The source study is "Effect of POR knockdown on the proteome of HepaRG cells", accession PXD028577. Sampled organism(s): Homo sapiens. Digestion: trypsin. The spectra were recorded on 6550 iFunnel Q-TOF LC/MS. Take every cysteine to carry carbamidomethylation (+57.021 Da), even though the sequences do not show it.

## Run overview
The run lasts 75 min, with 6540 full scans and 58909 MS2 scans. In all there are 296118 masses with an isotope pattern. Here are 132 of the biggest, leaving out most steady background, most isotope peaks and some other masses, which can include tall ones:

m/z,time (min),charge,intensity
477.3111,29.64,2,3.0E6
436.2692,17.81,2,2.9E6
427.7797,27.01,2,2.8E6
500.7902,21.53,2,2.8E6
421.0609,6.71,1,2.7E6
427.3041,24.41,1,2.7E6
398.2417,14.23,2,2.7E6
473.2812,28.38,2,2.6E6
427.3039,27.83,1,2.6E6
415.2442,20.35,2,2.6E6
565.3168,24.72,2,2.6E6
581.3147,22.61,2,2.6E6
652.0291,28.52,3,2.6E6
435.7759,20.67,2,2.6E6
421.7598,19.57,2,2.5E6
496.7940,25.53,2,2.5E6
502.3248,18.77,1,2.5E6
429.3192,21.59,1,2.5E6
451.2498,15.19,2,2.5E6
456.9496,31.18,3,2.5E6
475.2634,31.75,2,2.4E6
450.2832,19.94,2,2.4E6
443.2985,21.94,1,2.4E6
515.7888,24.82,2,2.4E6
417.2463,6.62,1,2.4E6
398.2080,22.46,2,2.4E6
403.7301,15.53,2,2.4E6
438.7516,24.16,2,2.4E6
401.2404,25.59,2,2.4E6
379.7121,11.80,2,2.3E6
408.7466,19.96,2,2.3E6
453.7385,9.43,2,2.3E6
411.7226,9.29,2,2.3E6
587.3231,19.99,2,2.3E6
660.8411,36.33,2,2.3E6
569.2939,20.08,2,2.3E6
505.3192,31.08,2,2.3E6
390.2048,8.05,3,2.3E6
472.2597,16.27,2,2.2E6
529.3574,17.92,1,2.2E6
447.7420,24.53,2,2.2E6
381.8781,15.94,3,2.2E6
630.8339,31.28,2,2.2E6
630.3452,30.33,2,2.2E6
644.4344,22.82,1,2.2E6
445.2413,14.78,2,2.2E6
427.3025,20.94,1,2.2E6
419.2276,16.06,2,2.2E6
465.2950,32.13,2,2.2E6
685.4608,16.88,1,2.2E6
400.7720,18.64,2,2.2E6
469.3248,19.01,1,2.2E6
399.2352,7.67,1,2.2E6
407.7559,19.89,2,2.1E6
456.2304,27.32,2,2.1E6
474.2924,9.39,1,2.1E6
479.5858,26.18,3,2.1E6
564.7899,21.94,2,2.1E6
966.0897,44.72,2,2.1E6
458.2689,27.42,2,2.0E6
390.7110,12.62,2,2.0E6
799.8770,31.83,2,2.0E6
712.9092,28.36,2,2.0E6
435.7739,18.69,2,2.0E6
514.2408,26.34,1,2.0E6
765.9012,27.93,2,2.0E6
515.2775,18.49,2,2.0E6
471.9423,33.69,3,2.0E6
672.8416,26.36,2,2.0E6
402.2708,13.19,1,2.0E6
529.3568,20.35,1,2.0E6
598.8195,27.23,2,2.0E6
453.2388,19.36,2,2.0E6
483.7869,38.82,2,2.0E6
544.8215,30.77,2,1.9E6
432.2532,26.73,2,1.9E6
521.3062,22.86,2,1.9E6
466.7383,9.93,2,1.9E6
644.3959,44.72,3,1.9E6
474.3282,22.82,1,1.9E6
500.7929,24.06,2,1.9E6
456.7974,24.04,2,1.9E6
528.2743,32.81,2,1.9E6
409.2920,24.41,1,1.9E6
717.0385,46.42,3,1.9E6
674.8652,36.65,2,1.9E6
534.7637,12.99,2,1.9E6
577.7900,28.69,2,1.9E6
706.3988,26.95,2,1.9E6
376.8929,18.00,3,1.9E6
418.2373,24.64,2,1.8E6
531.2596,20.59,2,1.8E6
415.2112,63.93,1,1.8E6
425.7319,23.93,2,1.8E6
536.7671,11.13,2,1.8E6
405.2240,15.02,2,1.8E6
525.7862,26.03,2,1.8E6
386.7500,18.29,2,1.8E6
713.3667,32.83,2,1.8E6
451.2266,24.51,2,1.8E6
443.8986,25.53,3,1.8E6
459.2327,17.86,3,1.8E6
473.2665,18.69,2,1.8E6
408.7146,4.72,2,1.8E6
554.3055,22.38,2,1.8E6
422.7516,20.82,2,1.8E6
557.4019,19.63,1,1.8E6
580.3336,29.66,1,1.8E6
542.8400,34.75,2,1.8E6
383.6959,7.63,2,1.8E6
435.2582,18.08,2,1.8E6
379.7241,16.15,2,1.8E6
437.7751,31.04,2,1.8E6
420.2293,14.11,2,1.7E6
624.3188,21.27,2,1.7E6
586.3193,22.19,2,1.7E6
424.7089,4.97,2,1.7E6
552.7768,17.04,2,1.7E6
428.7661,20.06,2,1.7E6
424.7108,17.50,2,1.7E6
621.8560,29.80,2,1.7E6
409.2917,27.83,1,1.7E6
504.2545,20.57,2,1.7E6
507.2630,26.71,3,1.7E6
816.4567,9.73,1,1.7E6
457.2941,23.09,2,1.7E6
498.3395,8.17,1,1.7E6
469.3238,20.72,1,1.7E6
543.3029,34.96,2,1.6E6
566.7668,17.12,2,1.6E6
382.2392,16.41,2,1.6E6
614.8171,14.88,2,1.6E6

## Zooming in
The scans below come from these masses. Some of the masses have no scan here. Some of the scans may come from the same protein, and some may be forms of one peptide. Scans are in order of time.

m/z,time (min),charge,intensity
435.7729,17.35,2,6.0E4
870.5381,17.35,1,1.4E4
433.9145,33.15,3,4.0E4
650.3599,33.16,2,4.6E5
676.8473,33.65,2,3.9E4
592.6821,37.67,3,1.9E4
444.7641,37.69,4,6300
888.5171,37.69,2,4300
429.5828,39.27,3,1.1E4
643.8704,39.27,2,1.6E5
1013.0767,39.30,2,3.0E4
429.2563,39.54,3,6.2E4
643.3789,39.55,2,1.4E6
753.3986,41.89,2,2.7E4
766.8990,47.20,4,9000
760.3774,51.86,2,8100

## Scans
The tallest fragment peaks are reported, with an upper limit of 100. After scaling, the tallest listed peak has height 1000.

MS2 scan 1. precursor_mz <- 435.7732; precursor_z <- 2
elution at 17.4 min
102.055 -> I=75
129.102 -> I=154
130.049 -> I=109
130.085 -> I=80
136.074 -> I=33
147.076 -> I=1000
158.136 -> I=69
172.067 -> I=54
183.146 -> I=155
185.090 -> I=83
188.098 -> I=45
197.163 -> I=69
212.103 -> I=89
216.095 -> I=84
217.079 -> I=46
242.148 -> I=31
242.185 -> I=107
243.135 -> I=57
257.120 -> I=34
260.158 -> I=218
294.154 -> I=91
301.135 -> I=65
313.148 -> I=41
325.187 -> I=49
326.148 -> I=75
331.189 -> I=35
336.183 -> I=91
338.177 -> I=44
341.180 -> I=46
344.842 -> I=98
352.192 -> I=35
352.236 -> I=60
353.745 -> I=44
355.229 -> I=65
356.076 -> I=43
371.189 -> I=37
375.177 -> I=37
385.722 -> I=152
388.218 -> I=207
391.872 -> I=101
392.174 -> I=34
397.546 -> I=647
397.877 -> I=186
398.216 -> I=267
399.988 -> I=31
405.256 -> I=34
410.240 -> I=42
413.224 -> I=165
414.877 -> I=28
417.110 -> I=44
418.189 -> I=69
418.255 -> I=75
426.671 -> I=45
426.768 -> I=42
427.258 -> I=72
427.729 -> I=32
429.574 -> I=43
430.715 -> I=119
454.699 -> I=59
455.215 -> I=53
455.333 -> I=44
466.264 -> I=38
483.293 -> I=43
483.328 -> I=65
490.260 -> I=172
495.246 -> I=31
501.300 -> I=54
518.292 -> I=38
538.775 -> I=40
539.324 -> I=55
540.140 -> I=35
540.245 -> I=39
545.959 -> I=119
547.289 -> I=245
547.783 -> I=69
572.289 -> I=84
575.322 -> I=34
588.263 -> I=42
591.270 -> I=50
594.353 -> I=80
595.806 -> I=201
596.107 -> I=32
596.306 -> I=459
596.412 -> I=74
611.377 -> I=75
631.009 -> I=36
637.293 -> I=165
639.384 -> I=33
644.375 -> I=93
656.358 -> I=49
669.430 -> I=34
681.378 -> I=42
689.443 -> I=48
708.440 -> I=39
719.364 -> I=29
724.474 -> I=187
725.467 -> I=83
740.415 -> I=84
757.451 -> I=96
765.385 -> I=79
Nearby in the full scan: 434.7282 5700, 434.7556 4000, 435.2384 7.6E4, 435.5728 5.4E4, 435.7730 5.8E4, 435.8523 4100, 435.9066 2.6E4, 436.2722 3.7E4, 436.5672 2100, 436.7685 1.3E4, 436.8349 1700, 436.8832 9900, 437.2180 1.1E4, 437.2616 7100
Fragment assignments:
147.076,y(1)
260.158,y(2)
388.218,y(4)
501.300,y(5)
757.451,y(7)
242.185,b(2)
483.328,b(4)
611.377,b(6)
724.474,b(7)
130.049,y(1)-NH3
242.148,y(2)-H2O
243.135,y(2)-NH3
371.189,y(4)-NH3
740.415,y(7)-NH3
352.236,b(3)-H2O
594.353,b(6)-NH3
455.333,a(4)
426.768,p-H2O++
427.258,p-NH3++
355.229,int IGAL
Top candidate: LKQIGALQ
Reliability: 99%
Other candidates: none found
From: Glutaredoxin-1 (GLRX, P35754)

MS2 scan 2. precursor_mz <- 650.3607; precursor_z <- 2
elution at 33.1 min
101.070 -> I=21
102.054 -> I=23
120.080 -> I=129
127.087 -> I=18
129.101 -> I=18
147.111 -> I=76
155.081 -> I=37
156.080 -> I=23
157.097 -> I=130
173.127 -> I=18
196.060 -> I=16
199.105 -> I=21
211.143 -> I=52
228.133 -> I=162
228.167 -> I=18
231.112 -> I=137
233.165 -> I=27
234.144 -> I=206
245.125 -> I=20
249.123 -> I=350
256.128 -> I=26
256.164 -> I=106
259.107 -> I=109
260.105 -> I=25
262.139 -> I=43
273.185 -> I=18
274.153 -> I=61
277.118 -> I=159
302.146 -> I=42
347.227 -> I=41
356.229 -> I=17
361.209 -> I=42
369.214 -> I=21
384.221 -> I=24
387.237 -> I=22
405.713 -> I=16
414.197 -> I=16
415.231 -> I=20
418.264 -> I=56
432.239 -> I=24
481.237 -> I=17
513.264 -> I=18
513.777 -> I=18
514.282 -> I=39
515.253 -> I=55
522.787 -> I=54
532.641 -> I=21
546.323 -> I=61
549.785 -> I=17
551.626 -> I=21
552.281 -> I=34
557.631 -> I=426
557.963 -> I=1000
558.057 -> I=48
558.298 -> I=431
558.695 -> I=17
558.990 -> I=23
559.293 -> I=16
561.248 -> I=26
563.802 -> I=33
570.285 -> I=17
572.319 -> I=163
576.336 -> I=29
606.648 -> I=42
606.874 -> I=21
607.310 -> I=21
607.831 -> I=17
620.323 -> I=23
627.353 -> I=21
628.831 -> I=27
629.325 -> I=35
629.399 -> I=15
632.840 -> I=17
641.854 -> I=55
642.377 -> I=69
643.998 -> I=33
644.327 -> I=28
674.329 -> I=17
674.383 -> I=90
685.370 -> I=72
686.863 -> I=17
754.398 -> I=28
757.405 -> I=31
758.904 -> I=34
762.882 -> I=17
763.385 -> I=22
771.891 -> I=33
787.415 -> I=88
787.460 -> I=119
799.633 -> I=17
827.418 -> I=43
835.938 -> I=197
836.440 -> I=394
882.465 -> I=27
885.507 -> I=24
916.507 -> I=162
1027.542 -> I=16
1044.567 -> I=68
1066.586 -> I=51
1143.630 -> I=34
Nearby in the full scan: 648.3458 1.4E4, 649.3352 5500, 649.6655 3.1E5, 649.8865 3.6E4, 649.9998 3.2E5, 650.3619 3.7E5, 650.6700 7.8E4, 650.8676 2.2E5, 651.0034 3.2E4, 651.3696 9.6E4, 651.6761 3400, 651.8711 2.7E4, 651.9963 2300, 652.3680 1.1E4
Fragment assignments:
147.111,y(1)
234.144,y(2)
347.227,y(3)
418.264,y(4)
546.323,y(5)
674.383,y(6)
787.460,y(7)
916.507,y(8)
1044.567,y(9)
522.787,y(9)++
1143.630,y(10)
572.319,y(10)++
157.097,b(2)
256.164,b(3)
384.221,b(4)
513.264,b(5)
754.398,b(7)
882.465,b(8)
1066.586,b(10)
1027.542,y(9)-NH3
513.777,y(9)-H2O++
563.802,y(10)-NH3++
129.101,a(2)
228.167,a(3)
356.229,a(4)
641.854,p-NH3++
101.070,Imm-Q
102.054,Imm-E
Top candidate: GVVQELQQAISK
Reliability: 90%
Other candidates: none found
From: Elongation factor 1-delta (EEF1D, P29692)

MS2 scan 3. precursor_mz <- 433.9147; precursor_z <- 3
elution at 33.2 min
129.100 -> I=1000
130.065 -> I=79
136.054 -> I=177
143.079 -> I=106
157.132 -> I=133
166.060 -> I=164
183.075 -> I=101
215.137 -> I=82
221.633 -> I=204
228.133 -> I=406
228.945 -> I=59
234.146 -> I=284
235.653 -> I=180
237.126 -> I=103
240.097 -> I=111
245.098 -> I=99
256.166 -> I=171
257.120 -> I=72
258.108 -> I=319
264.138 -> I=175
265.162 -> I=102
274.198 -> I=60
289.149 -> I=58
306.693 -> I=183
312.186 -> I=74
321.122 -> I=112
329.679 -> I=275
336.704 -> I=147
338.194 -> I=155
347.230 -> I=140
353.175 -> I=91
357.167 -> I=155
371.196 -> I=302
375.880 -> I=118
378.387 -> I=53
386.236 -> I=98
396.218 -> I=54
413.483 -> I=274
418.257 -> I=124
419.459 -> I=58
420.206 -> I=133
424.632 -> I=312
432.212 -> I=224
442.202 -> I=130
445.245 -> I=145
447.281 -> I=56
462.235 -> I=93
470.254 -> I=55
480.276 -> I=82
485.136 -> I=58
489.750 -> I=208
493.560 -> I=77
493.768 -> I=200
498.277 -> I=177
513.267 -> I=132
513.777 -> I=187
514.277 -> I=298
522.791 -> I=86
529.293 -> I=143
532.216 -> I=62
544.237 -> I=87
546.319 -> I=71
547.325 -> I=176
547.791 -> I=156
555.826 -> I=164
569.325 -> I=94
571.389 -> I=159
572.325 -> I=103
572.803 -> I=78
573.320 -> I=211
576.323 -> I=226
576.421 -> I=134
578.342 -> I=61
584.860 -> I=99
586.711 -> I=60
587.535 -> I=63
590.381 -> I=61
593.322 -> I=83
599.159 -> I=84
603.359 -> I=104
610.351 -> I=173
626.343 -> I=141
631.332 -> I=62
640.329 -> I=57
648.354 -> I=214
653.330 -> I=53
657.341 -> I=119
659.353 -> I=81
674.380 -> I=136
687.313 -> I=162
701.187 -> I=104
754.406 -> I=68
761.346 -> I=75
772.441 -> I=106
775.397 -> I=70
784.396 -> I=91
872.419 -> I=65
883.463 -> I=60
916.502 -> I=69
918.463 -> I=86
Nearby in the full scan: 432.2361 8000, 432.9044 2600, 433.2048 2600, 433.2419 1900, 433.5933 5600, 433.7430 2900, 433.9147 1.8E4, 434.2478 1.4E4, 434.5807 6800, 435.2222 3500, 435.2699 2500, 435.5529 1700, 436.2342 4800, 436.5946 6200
Same neutral mass as scan 2, in a different charge state and at about the same time. Shared peaks include that scan's b(7), y(2), y(3), y(5), y(6), y(8), y(9)++ and y(10)++.
Fragment assignments:
234.146,y(2)
347.230,y(3)
546.319,y(5)
674.380,y(6)
916.502,y(8)
522.791,y(9)++
572.325,y(10)++
256.166,b(3)
513.267,b(5)
626.343,b(6)
754.406,b(7)
529.293,y(5)-NH3
513.777,y(9)-H2O++
514.277,y(9)-NH3++
129.100,a(2)
371.196,int QEL
Top candidate: GVVQELQQAISK
Reliability: 99%
Other candidates: none found
From: Elongation factor 1-delta (EEF1D, P29692)

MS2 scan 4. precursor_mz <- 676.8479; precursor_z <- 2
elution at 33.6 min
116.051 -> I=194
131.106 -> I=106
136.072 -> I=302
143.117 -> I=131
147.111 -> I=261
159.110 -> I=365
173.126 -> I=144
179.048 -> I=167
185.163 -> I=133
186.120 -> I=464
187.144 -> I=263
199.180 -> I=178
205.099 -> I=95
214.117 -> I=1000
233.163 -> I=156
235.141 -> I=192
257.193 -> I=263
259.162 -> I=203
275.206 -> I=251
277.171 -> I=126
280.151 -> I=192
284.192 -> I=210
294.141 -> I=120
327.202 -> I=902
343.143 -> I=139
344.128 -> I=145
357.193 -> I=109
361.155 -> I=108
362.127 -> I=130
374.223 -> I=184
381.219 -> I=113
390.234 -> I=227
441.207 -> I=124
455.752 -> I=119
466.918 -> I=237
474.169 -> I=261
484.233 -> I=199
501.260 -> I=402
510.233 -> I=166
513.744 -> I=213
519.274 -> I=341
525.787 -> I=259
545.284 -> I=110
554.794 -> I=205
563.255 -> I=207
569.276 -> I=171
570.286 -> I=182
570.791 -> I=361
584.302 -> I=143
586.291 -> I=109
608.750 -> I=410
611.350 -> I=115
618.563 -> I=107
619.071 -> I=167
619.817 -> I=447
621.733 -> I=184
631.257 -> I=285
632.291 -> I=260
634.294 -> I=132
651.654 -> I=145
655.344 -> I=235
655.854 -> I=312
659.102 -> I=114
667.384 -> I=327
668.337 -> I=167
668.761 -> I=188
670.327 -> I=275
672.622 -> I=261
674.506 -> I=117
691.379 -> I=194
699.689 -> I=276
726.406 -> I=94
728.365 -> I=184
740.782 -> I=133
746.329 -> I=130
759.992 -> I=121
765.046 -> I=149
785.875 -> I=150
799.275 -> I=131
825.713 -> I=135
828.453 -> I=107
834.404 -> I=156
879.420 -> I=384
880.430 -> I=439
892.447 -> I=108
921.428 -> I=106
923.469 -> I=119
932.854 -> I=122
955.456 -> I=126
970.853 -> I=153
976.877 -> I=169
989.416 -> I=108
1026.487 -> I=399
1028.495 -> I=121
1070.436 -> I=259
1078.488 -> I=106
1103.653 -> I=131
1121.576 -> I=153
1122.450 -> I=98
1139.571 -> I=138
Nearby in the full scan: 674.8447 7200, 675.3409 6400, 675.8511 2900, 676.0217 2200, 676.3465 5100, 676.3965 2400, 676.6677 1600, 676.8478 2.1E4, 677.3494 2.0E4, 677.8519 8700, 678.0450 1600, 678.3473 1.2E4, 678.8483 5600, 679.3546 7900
Fragment assignments:
147.111,y(1)
275.206,y(2)
390.234,y(3)
519.274,y(4)
879.420,y(7)
1026.487,y(8)
513.744,y(8)++
1139.571,y(9)
570.286,y(9)++
619.817,y(10)++
214.117,b(2)
327.202,b(3)
634.294,b(5)
834.404,b(7)
1078.488,b(9)
257.193,y(2)-H2O
501.260,y(4)-H2O
1121.576,y(9)-H2O
186.120,a(2)
668.337,p-NH3++
Top candidate: [Carbamyl]-AVLFCLSEDKK
Reliability: 85%
Other candidates: other (15%)
From: Cofilin-1 (CFL1, P23528)

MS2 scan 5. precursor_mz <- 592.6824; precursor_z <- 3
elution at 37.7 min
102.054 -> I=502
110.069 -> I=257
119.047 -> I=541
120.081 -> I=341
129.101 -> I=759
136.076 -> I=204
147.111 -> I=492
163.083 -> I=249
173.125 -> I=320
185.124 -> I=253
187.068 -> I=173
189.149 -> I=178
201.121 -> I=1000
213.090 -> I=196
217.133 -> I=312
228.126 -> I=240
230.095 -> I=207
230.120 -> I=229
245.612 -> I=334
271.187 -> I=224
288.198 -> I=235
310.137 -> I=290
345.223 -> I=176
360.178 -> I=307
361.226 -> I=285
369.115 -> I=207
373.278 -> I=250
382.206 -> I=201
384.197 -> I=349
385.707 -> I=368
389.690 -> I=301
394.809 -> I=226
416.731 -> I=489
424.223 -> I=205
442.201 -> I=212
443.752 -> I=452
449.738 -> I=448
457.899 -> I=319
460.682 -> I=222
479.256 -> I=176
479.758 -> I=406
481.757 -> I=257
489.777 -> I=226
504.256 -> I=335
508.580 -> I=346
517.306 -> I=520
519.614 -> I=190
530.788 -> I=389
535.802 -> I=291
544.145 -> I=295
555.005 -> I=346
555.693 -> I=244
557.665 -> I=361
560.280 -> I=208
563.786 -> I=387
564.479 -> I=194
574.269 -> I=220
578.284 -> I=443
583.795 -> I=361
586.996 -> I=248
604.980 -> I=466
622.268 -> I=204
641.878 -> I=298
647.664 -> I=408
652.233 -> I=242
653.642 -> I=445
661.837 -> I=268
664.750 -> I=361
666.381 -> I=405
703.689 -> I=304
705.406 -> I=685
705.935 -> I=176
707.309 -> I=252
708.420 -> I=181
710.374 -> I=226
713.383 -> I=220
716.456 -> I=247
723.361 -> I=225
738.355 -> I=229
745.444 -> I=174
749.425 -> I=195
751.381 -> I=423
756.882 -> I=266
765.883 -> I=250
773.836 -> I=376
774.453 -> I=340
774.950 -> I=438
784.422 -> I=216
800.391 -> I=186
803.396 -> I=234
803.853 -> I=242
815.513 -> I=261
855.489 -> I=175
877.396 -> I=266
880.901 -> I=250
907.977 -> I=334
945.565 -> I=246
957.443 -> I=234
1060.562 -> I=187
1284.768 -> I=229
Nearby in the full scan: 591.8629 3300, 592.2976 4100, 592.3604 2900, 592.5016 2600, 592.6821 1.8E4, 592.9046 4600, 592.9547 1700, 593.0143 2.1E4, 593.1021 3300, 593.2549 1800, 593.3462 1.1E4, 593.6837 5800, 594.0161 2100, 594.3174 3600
Fragment assignments:
147.111,y(1)
716.456,y(6)
815.513,y(7)
641.878,y(11)++
705.935,y(12)++
774.453,y(13)++
416.731,b(7)++
1060.562,b(9)
530.788,b(9)++
129.101,y(1)-H2O
201.121,a(2)
586.996,p-NH3+++
102.054,Imm-E
110.069,Imm-H
774.950,y(13)++ M+1
Top candidate: DLHKPIQEVIIELTK
Reliability: 90%
Other candidates: none found
From: All-trans-retinol dehydrogenase [NAD(+)] ADH4 (ADH4, P08319)

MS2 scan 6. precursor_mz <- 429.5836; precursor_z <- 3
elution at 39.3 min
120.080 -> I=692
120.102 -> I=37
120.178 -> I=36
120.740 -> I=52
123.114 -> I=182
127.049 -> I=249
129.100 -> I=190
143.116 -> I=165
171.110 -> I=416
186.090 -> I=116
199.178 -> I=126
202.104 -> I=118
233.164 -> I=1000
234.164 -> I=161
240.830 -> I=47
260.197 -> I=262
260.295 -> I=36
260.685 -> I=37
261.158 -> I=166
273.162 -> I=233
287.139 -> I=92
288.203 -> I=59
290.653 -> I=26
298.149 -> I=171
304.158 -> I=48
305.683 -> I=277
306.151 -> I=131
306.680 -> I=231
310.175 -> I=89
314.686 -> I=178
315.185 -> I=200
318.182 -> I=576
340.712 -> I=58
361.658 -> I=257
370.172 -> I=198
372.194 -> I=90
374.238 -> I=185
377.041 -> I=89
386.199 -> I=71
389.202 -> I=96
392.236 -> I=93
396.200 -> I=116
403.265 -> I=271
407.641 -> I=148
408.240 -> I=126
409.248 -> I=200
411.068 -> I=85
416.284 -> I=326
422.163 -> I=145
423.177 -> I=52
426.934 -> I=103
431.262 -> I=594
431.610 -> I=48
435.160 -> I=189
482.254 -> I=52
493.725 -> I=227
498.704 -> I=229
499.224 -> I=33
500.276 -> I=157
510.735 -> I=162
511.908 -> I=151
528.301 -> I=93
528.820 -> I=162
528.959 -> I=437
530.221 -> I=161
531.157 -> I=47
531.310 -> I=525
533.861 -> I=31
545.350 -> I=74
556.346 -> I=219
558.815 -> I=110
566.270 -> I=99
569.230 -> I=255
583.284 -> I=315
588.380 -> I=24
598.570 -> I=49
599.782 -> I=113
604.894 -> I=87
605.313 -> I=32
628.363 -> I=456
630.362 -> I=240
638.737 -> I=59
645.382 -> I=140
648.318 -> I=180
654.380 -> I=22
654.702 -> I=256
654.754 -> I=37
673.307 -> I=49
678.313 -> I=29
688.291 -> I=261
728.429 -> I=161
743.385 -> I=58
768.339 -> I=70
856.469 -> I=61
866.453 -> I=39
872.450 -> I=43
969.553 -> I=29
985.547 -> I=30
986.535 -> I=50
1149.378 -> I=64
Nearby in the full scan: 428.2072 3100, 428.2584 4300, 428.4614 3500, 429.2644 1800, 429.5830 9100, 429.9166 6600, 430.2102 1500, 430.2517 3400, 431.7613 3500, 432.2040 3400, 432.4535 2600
Fragment assignments:
260.197,y(2)
416.284,y(4)
531.310,y(5)
628.363,y(6)
314.686,y(6)++
743.385,y(7)
372.194,y(7)++
856.469,y(8)
969.553,y(9)
558.815,y(10)++
171.110,b(2)
318.182,b(3)
431.262,b(4)
129.100,y(1)-H2O
143.116,a(2)
403.265,a(4)
374.238,int LFI
482.254,int PN[Deamidated]GVI
120.080,Imm-F
Top candidate: GLFIIDPN[Deamidated]GVIK
Reliability: 99%
Other candidates: none found
From: Thioredoxin-dependent peroxide reductase, mitochondrial (PRDX3, P30048)

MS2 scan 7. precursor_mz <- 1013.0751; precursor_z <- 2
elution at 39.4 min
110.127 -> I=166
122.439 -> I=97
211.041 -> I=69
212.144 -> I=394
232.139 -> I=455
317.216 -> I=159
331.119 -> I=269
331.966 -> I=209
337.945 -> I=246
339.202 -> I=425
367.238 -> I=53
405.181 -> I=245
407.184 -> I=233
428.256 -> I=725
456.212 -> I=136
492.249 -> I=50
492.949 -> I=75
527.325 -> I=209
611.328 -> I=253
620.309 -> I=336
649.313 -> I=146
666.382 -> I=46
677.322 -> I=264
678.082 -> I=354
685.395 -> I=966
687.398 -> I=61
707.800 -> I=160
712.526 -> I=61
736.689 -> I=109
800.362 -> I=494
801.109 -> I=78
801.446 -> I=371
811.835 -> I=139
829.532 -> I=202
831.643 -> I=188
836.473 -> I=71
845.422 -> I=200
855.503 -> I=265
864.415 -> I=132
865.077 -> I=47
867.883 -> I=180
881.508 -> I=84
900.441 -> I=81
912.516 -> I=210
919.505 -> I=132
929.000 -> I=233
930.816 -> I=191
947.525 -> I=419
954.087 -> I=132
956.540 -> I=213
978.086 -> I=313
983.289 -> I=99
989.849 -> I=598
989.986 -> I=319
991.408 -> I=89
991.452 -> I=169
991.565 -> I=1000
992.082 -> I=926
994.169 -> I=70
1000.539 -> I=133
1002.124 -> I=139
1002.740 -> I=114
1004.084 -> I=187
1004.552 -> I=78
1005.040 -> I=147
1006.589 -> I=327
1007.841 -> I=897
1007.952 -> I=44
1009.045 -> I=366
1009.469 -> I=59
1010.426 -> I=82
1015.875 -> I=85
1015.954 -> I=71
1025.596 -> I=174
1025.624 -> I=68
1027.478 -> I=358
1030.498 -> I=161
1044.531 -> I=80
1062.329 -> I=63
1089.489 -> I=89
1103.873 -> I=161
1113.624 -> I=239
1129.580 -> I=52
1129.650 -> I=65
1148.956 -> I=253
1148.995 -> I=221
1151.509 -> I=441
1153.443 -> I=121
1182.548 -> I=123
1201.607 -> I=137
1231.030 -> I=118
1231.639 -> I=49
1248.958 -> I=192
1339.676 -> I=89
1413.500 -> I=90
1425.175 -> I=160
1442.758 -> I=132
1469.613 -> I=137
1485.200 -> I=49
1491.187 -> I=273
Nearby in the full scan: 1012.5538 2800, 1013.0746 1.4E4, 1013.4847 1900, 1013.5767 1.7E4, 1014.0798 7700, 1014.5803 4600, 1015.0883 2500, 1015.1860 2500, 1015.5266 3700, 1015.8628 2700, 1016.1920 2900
Fragment assignments:
232.139,y(2)
428.256,y(4)
527.325,y(5)
685.395,y(7)
855.503,y(9)
912.516,y(10)
1025.624,y(11)
956.540,y(18)++
666.382,b(6)
1000.539,b(8)
1113.624,b(9)
947.525,y(18)-H2O++
1004.084,p-H2O++
1004.552,p-NH3++
Top candidate: LPLQDVYK[Carbamyl]IGGIGTVPVGR
Reliability: 40%
Other candidates: other (60%)
From: Elongation factor 1-alpha 1 (EEF1A1, P68104) (or a close relative), if the peptide is right

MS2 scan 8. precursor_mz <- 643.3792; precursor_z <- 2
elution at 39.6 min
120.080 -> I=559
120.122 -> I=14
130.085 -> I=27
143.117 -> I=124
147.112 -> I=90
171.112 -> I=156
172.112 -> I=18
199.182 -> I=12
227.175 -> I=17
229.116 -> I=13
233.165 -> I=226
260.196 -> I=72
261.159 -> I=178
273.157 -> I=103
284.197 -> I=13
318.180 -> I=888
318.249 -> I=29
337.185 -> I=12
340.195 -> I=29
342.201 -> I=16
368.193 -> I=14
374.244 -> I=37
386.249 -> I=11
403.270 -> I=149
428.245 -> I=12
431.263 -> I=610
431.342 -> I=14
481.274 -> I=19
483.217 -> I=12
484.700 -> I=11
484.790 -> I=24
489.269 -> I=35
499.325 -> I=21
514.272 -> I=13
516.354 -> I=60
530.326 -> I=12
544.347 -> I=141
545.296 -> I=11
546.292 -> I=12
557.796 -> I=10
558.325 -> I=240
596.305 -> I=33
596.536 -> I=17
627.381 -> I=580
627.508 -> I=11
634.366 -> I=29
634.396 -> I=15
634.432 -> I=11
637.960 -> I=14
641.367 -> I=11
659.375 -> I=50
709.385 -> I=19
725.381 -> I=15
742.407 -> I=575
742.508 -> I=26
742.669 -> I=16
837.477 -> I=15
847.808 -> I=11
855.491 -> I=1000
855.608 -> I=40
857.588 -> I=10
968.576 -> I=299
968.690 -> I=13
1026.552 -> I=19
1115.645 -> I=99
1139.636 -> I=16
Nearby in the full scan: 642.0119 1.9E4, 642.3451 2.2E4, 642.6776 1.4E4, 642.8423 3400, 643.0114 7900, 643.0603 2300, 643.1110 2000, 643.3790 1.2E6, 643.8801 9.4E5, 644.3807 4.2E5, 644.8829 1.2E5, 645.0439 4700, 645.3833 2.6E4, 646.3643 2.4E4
Compared with scan 6, the neutral mass is about 0.99 Da lighter. Shared peaks include scan 6's b(2), b(3), b(4) and y(2). Shifted by that mass: scan 6's y(5) to 530.326, y(6) to 627.381, y(7) to 742.407, y(8) to 855.491, y(9) to 968.576.
Fragment assignments:
147.112,y(1)
260.196,y(2)
530.326,y(5)
627.381,y(6)
742.407,y(7)
855.491,y(8)
428.245,y(8)++
968.576,y(9)
484.790,y(9)++
1115.645,y(10)
558.325,y(10)++
171.112,b(2)
318.180,b(3)
431.263,b(4)
544.347,b(5)
659.375,b(6)
1026.552,b(10)
1139.636,b(11)
130.085,y(1)-NH3
725.381,y(7)-NH3
837.477,y(8)-H2O
641.367,b(6)-H2O
143.117,a(2)
403.270,a(4)
516.354,a(5)
634.366,p-H2O++
227.175,int II
229.116,int ID
233.165,int LF-CO
261.159,int LF
342.201,int IID
368.193,int PNGV
374.244,int LFI
481.274,int PNGVI
489.269,int FIID
120.080,Imm-F
Top candidate: GLFIIDPNGVIK
Reliability: 99%
Other candidates: none found
From: Thioredoxin-dependent peroxide reductase, mitochondrial (PRDX3, P30048)

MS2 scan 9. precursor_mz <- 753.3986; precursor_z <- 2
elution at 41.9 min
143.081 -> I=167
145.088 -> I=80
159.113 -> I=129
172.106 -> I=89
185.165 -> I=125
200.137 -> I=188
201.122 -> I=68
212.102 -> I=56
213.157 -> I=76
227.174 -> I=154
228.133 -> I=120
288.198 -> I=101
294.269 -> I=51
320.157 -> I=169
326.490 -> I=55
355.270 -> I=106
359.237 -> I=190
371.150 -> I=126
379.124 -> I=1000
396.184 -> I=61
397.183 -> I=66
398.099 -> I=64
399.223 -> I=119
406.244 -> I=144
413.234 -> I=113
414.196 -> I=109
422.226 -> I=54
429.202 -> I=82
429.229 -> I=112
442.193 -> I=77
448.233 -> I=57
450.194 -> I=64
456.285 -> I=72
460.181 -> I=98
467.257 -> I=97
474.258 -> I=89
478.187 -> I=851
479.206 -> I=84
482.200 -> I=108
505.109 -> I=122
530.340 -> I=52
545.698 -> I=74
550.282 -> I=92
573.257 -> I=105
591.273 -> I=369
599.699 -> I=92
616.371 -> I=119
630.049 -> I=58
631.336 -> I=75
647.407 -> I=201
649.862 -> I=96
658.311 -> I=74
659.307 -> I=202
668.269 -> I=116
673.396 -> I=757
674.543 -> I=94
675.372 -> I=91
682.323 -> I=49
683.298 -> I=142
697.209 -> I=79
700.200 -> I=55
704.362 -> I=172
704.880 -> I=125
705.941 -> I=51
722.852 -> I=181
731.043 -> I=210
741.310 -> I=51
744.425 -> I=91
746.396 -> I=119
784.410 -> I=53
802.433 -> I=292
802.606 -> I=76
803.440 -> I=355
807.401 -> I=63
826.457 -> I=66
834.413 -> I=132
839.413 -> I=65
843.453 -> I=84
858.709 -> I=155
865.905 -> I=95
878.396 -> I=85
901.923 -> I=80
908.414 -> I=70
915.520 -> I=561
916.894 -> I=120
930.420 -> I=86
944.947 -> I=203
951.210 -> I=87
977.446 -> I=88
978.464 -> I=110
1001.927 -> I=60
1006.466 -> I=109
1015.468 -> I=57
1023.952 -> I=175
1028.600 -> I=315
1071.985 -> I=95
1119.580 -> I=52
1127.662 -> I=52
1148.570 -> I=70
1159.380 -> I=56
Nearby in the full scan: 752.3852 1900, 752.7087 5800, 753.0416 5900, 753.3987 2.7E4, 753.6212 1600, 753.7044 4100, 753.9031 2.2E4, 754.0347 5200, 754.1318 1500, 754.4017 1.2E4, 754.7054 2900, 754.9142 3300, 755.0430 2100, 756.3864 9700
Fragment assignments:
288.198,y(2)
359.237,y(3)
616.371,y(6)
673.396,y(7)
802.433,y(8)
915.520,y(9)
1028.600,y(10)
1127.662,y(11)
379.124,b(3)
478.187,b(4)
591.273,b(5)
704.362,b(6)
977.446,b(9)
784.410,y(8)-H2O
460.181,b(4)-H2O
573.257,b(5)-H2O
450.194,a(4)
320.157,int YGV
413.234,int LLEG
Top candidate: [Carbamyl]-DYGVLLEGSGLALR
Reliability: 85%
Other candidates: other (15%)
From: Thioredoxin-dependent peroxide reductase, mitochondrial (PRDX3, P30048)

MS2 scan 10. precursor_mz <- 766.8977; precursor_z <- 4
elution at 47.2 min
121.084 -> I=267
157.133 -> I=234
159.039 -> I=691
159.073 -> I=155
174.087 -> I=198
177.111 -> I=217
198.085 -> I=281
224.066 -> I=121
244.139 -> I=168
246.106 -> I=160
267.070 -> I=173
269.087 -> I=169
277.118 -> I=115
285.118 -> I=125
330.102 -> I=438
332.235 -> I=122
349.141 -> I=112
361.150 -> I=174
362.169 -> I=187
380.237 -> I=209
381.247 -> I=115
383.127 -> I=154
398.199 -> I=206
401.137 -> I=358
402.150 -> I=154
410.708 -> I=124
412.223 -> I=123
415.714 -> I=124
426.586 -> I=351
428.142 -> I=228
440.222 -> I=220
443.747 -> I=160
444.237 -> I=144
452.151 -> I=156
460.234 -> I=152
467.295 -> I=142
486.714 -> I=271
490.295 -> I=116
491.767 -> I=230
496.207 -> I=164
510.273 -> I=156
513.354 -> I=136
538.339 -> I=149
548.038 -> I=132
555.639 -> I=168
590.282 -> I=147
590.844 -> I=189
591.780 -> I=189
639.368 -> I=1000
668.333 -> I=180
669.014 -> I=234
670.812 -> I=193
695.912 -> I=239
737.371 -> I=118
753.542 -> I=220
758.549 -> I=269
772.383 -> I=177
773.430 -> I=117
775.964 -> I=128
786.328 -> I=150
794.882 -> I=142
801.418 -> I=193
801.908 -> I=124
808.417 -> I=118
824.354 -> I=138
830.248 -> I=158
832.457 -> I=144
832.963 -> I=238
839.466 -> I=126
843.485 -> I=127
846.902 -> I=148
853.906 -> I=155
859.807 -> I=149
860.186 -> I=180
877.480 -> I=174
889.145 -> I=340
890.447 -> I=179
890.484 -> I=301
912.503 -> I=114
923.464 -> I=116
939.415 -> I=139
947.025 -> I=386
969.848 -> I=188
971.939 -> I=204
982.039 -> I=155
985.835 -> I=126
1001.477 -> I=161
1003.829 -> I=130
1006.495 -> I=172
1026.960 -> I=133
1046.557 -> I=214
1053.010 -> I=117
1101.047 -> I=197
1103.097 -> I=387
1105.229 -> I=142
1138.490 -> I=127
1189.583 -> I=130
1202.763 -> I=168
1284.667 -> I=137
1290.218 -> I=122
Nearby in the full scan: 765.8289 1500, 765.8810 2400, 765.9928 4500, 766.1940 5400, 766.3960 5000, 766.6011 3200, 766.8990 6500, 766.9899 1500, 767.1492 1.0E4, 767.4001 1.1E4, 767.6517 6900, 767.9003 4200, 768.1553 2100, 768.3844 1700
Fragment assignments:
513.354,y(4)
590.844,y(10)++
639.368,y(11)++
426.586,y(11)+++
695.912,y(12)++
832.457,y(14)++
982.039,y(17)++
1046.557,y(18)++
1103.097,y(19)++
773.430,y(20)+++
859.807,y(23)+++
912.503,y(25)+++
159.039,b(1)
330.102,b(3)
401.137,b(4)
383.127,b(4)-H2O
246.106,int SGT
668.333,int PTRPTD
832.963,y(14)++ M+1
Top candidate: [Carbamyl]-DGNASGTTLLEALDCILPPTRPTDKPLR
Reliability: 40%
Other candidates: other (60%)
From: Elongation factor 1-alpha 1 (EEF1A1, P68104) (or a close relative), if the peptide is right

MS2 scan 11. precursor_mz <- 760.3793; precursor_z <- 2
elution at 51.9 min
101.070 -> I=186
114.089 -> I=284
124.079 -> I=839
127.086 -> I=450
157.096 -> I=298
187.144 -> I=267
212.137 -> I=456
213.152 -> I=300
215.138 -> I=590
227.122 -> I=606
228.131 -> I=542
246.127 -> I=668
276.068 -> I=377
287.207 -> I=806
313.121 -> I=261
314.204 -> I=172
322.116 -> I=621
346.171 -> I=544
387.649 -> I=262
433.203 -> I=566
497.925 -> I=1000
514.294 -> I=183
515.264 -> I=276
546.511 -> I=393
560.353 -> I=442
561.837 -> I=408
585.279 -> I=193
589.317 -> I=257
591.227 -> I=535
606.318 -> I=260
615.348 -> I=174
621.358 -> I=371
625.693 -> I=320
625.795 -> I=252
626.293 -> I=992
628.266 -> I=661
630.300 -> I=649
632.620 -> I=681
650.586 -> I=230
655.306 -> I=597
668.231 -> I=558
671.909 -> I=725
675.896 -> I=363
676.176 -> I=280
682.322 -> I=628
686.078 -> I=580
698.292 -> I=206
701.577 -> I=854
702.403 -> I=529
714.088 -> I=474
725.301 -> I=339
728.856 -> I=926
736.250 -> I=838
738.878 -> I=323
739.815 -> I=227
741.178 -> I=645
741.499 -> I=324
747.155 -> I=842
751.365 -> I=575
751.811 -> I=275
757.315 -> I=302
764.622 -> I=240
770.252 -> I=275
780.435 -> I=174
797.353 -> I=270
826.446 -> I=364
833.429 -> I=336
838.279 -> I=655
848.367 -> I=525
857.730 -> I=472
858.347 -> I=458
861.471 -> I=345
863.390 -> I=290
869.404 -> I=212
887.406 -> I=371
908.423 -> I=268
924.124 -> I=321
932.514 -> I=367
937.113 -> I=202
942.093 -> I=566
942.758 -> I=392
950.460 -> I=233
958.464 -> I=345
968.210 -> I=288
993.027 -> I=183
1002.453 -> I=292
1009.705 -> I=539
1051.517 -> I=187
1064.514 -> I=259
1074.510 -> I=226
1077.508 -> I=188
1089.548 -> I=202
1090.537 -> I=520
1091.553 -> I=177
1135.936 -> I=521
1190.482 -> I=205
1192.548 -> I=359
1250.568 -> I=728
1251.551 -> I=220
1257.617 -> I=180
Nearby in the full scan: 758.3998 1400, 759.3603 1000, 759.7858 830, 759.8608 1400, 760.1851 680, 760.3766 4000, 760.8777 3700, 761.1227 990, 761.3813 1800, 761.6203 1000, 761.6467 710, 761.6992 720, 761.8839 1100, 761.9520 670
Fragment assignments: nothing assigned
Top candidate: not identified

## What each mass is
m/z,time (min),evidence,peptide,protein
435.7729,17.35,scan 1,LKQIGALQ,GLRX
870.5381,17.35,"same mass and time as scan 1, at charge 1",LKQIGALQ,GLRX
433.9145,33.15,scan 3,GVVQELQQAISK,EEF1D
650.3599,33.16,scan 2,GVVQELQQAISK,EEF1D
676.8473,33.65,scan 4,[Carbamyl]-AVLFCLSEDKK,CFL1
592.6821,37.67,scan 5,DLHKPIQEVIIELTK,ADH4
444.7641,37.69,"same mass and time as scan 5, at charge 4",DLHKPIQEVIIELTK,ADH4
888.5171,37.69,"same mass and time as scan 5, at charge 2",DLHKPIQEVIIELTK,ADH4
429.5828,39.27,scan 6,GLFIIDPN[Deamidated]GVIK,PRDX3
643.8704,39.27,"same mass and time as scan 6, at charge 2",GLFIIDPN[Deamidated]GVIK,PRDX3
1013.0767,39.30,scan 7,LPLQDVYK[Carbamyl]IGGIGTVPVGR (only a guess),"EEF1A1 (or a close relative), if the peptide is right"
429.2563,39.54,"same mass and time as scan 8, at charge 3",GLFIIDPNGVIK,PRDX3
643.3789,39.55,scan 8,GLFIIDPNGVIK,PRDX3
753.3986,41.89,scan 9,[Carbamyl]-DYGVLLEGSGLALR,PRDX3
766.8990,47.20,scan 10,[Carbamyl]-DGNASGTTLLEALDCILPPTRPTDKPLR (only a guess),"EEF1A1 (or a close relative), if the peptide is right"
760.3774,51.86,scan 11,unassigned,-

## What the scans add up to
- Scans 6, 8 and 9: 2 peptides of Thioredoxin-dependent peroxide reductase, mitochondrial (PRDX3, P30048). These scans cover residues 171-196 of its 256 residues.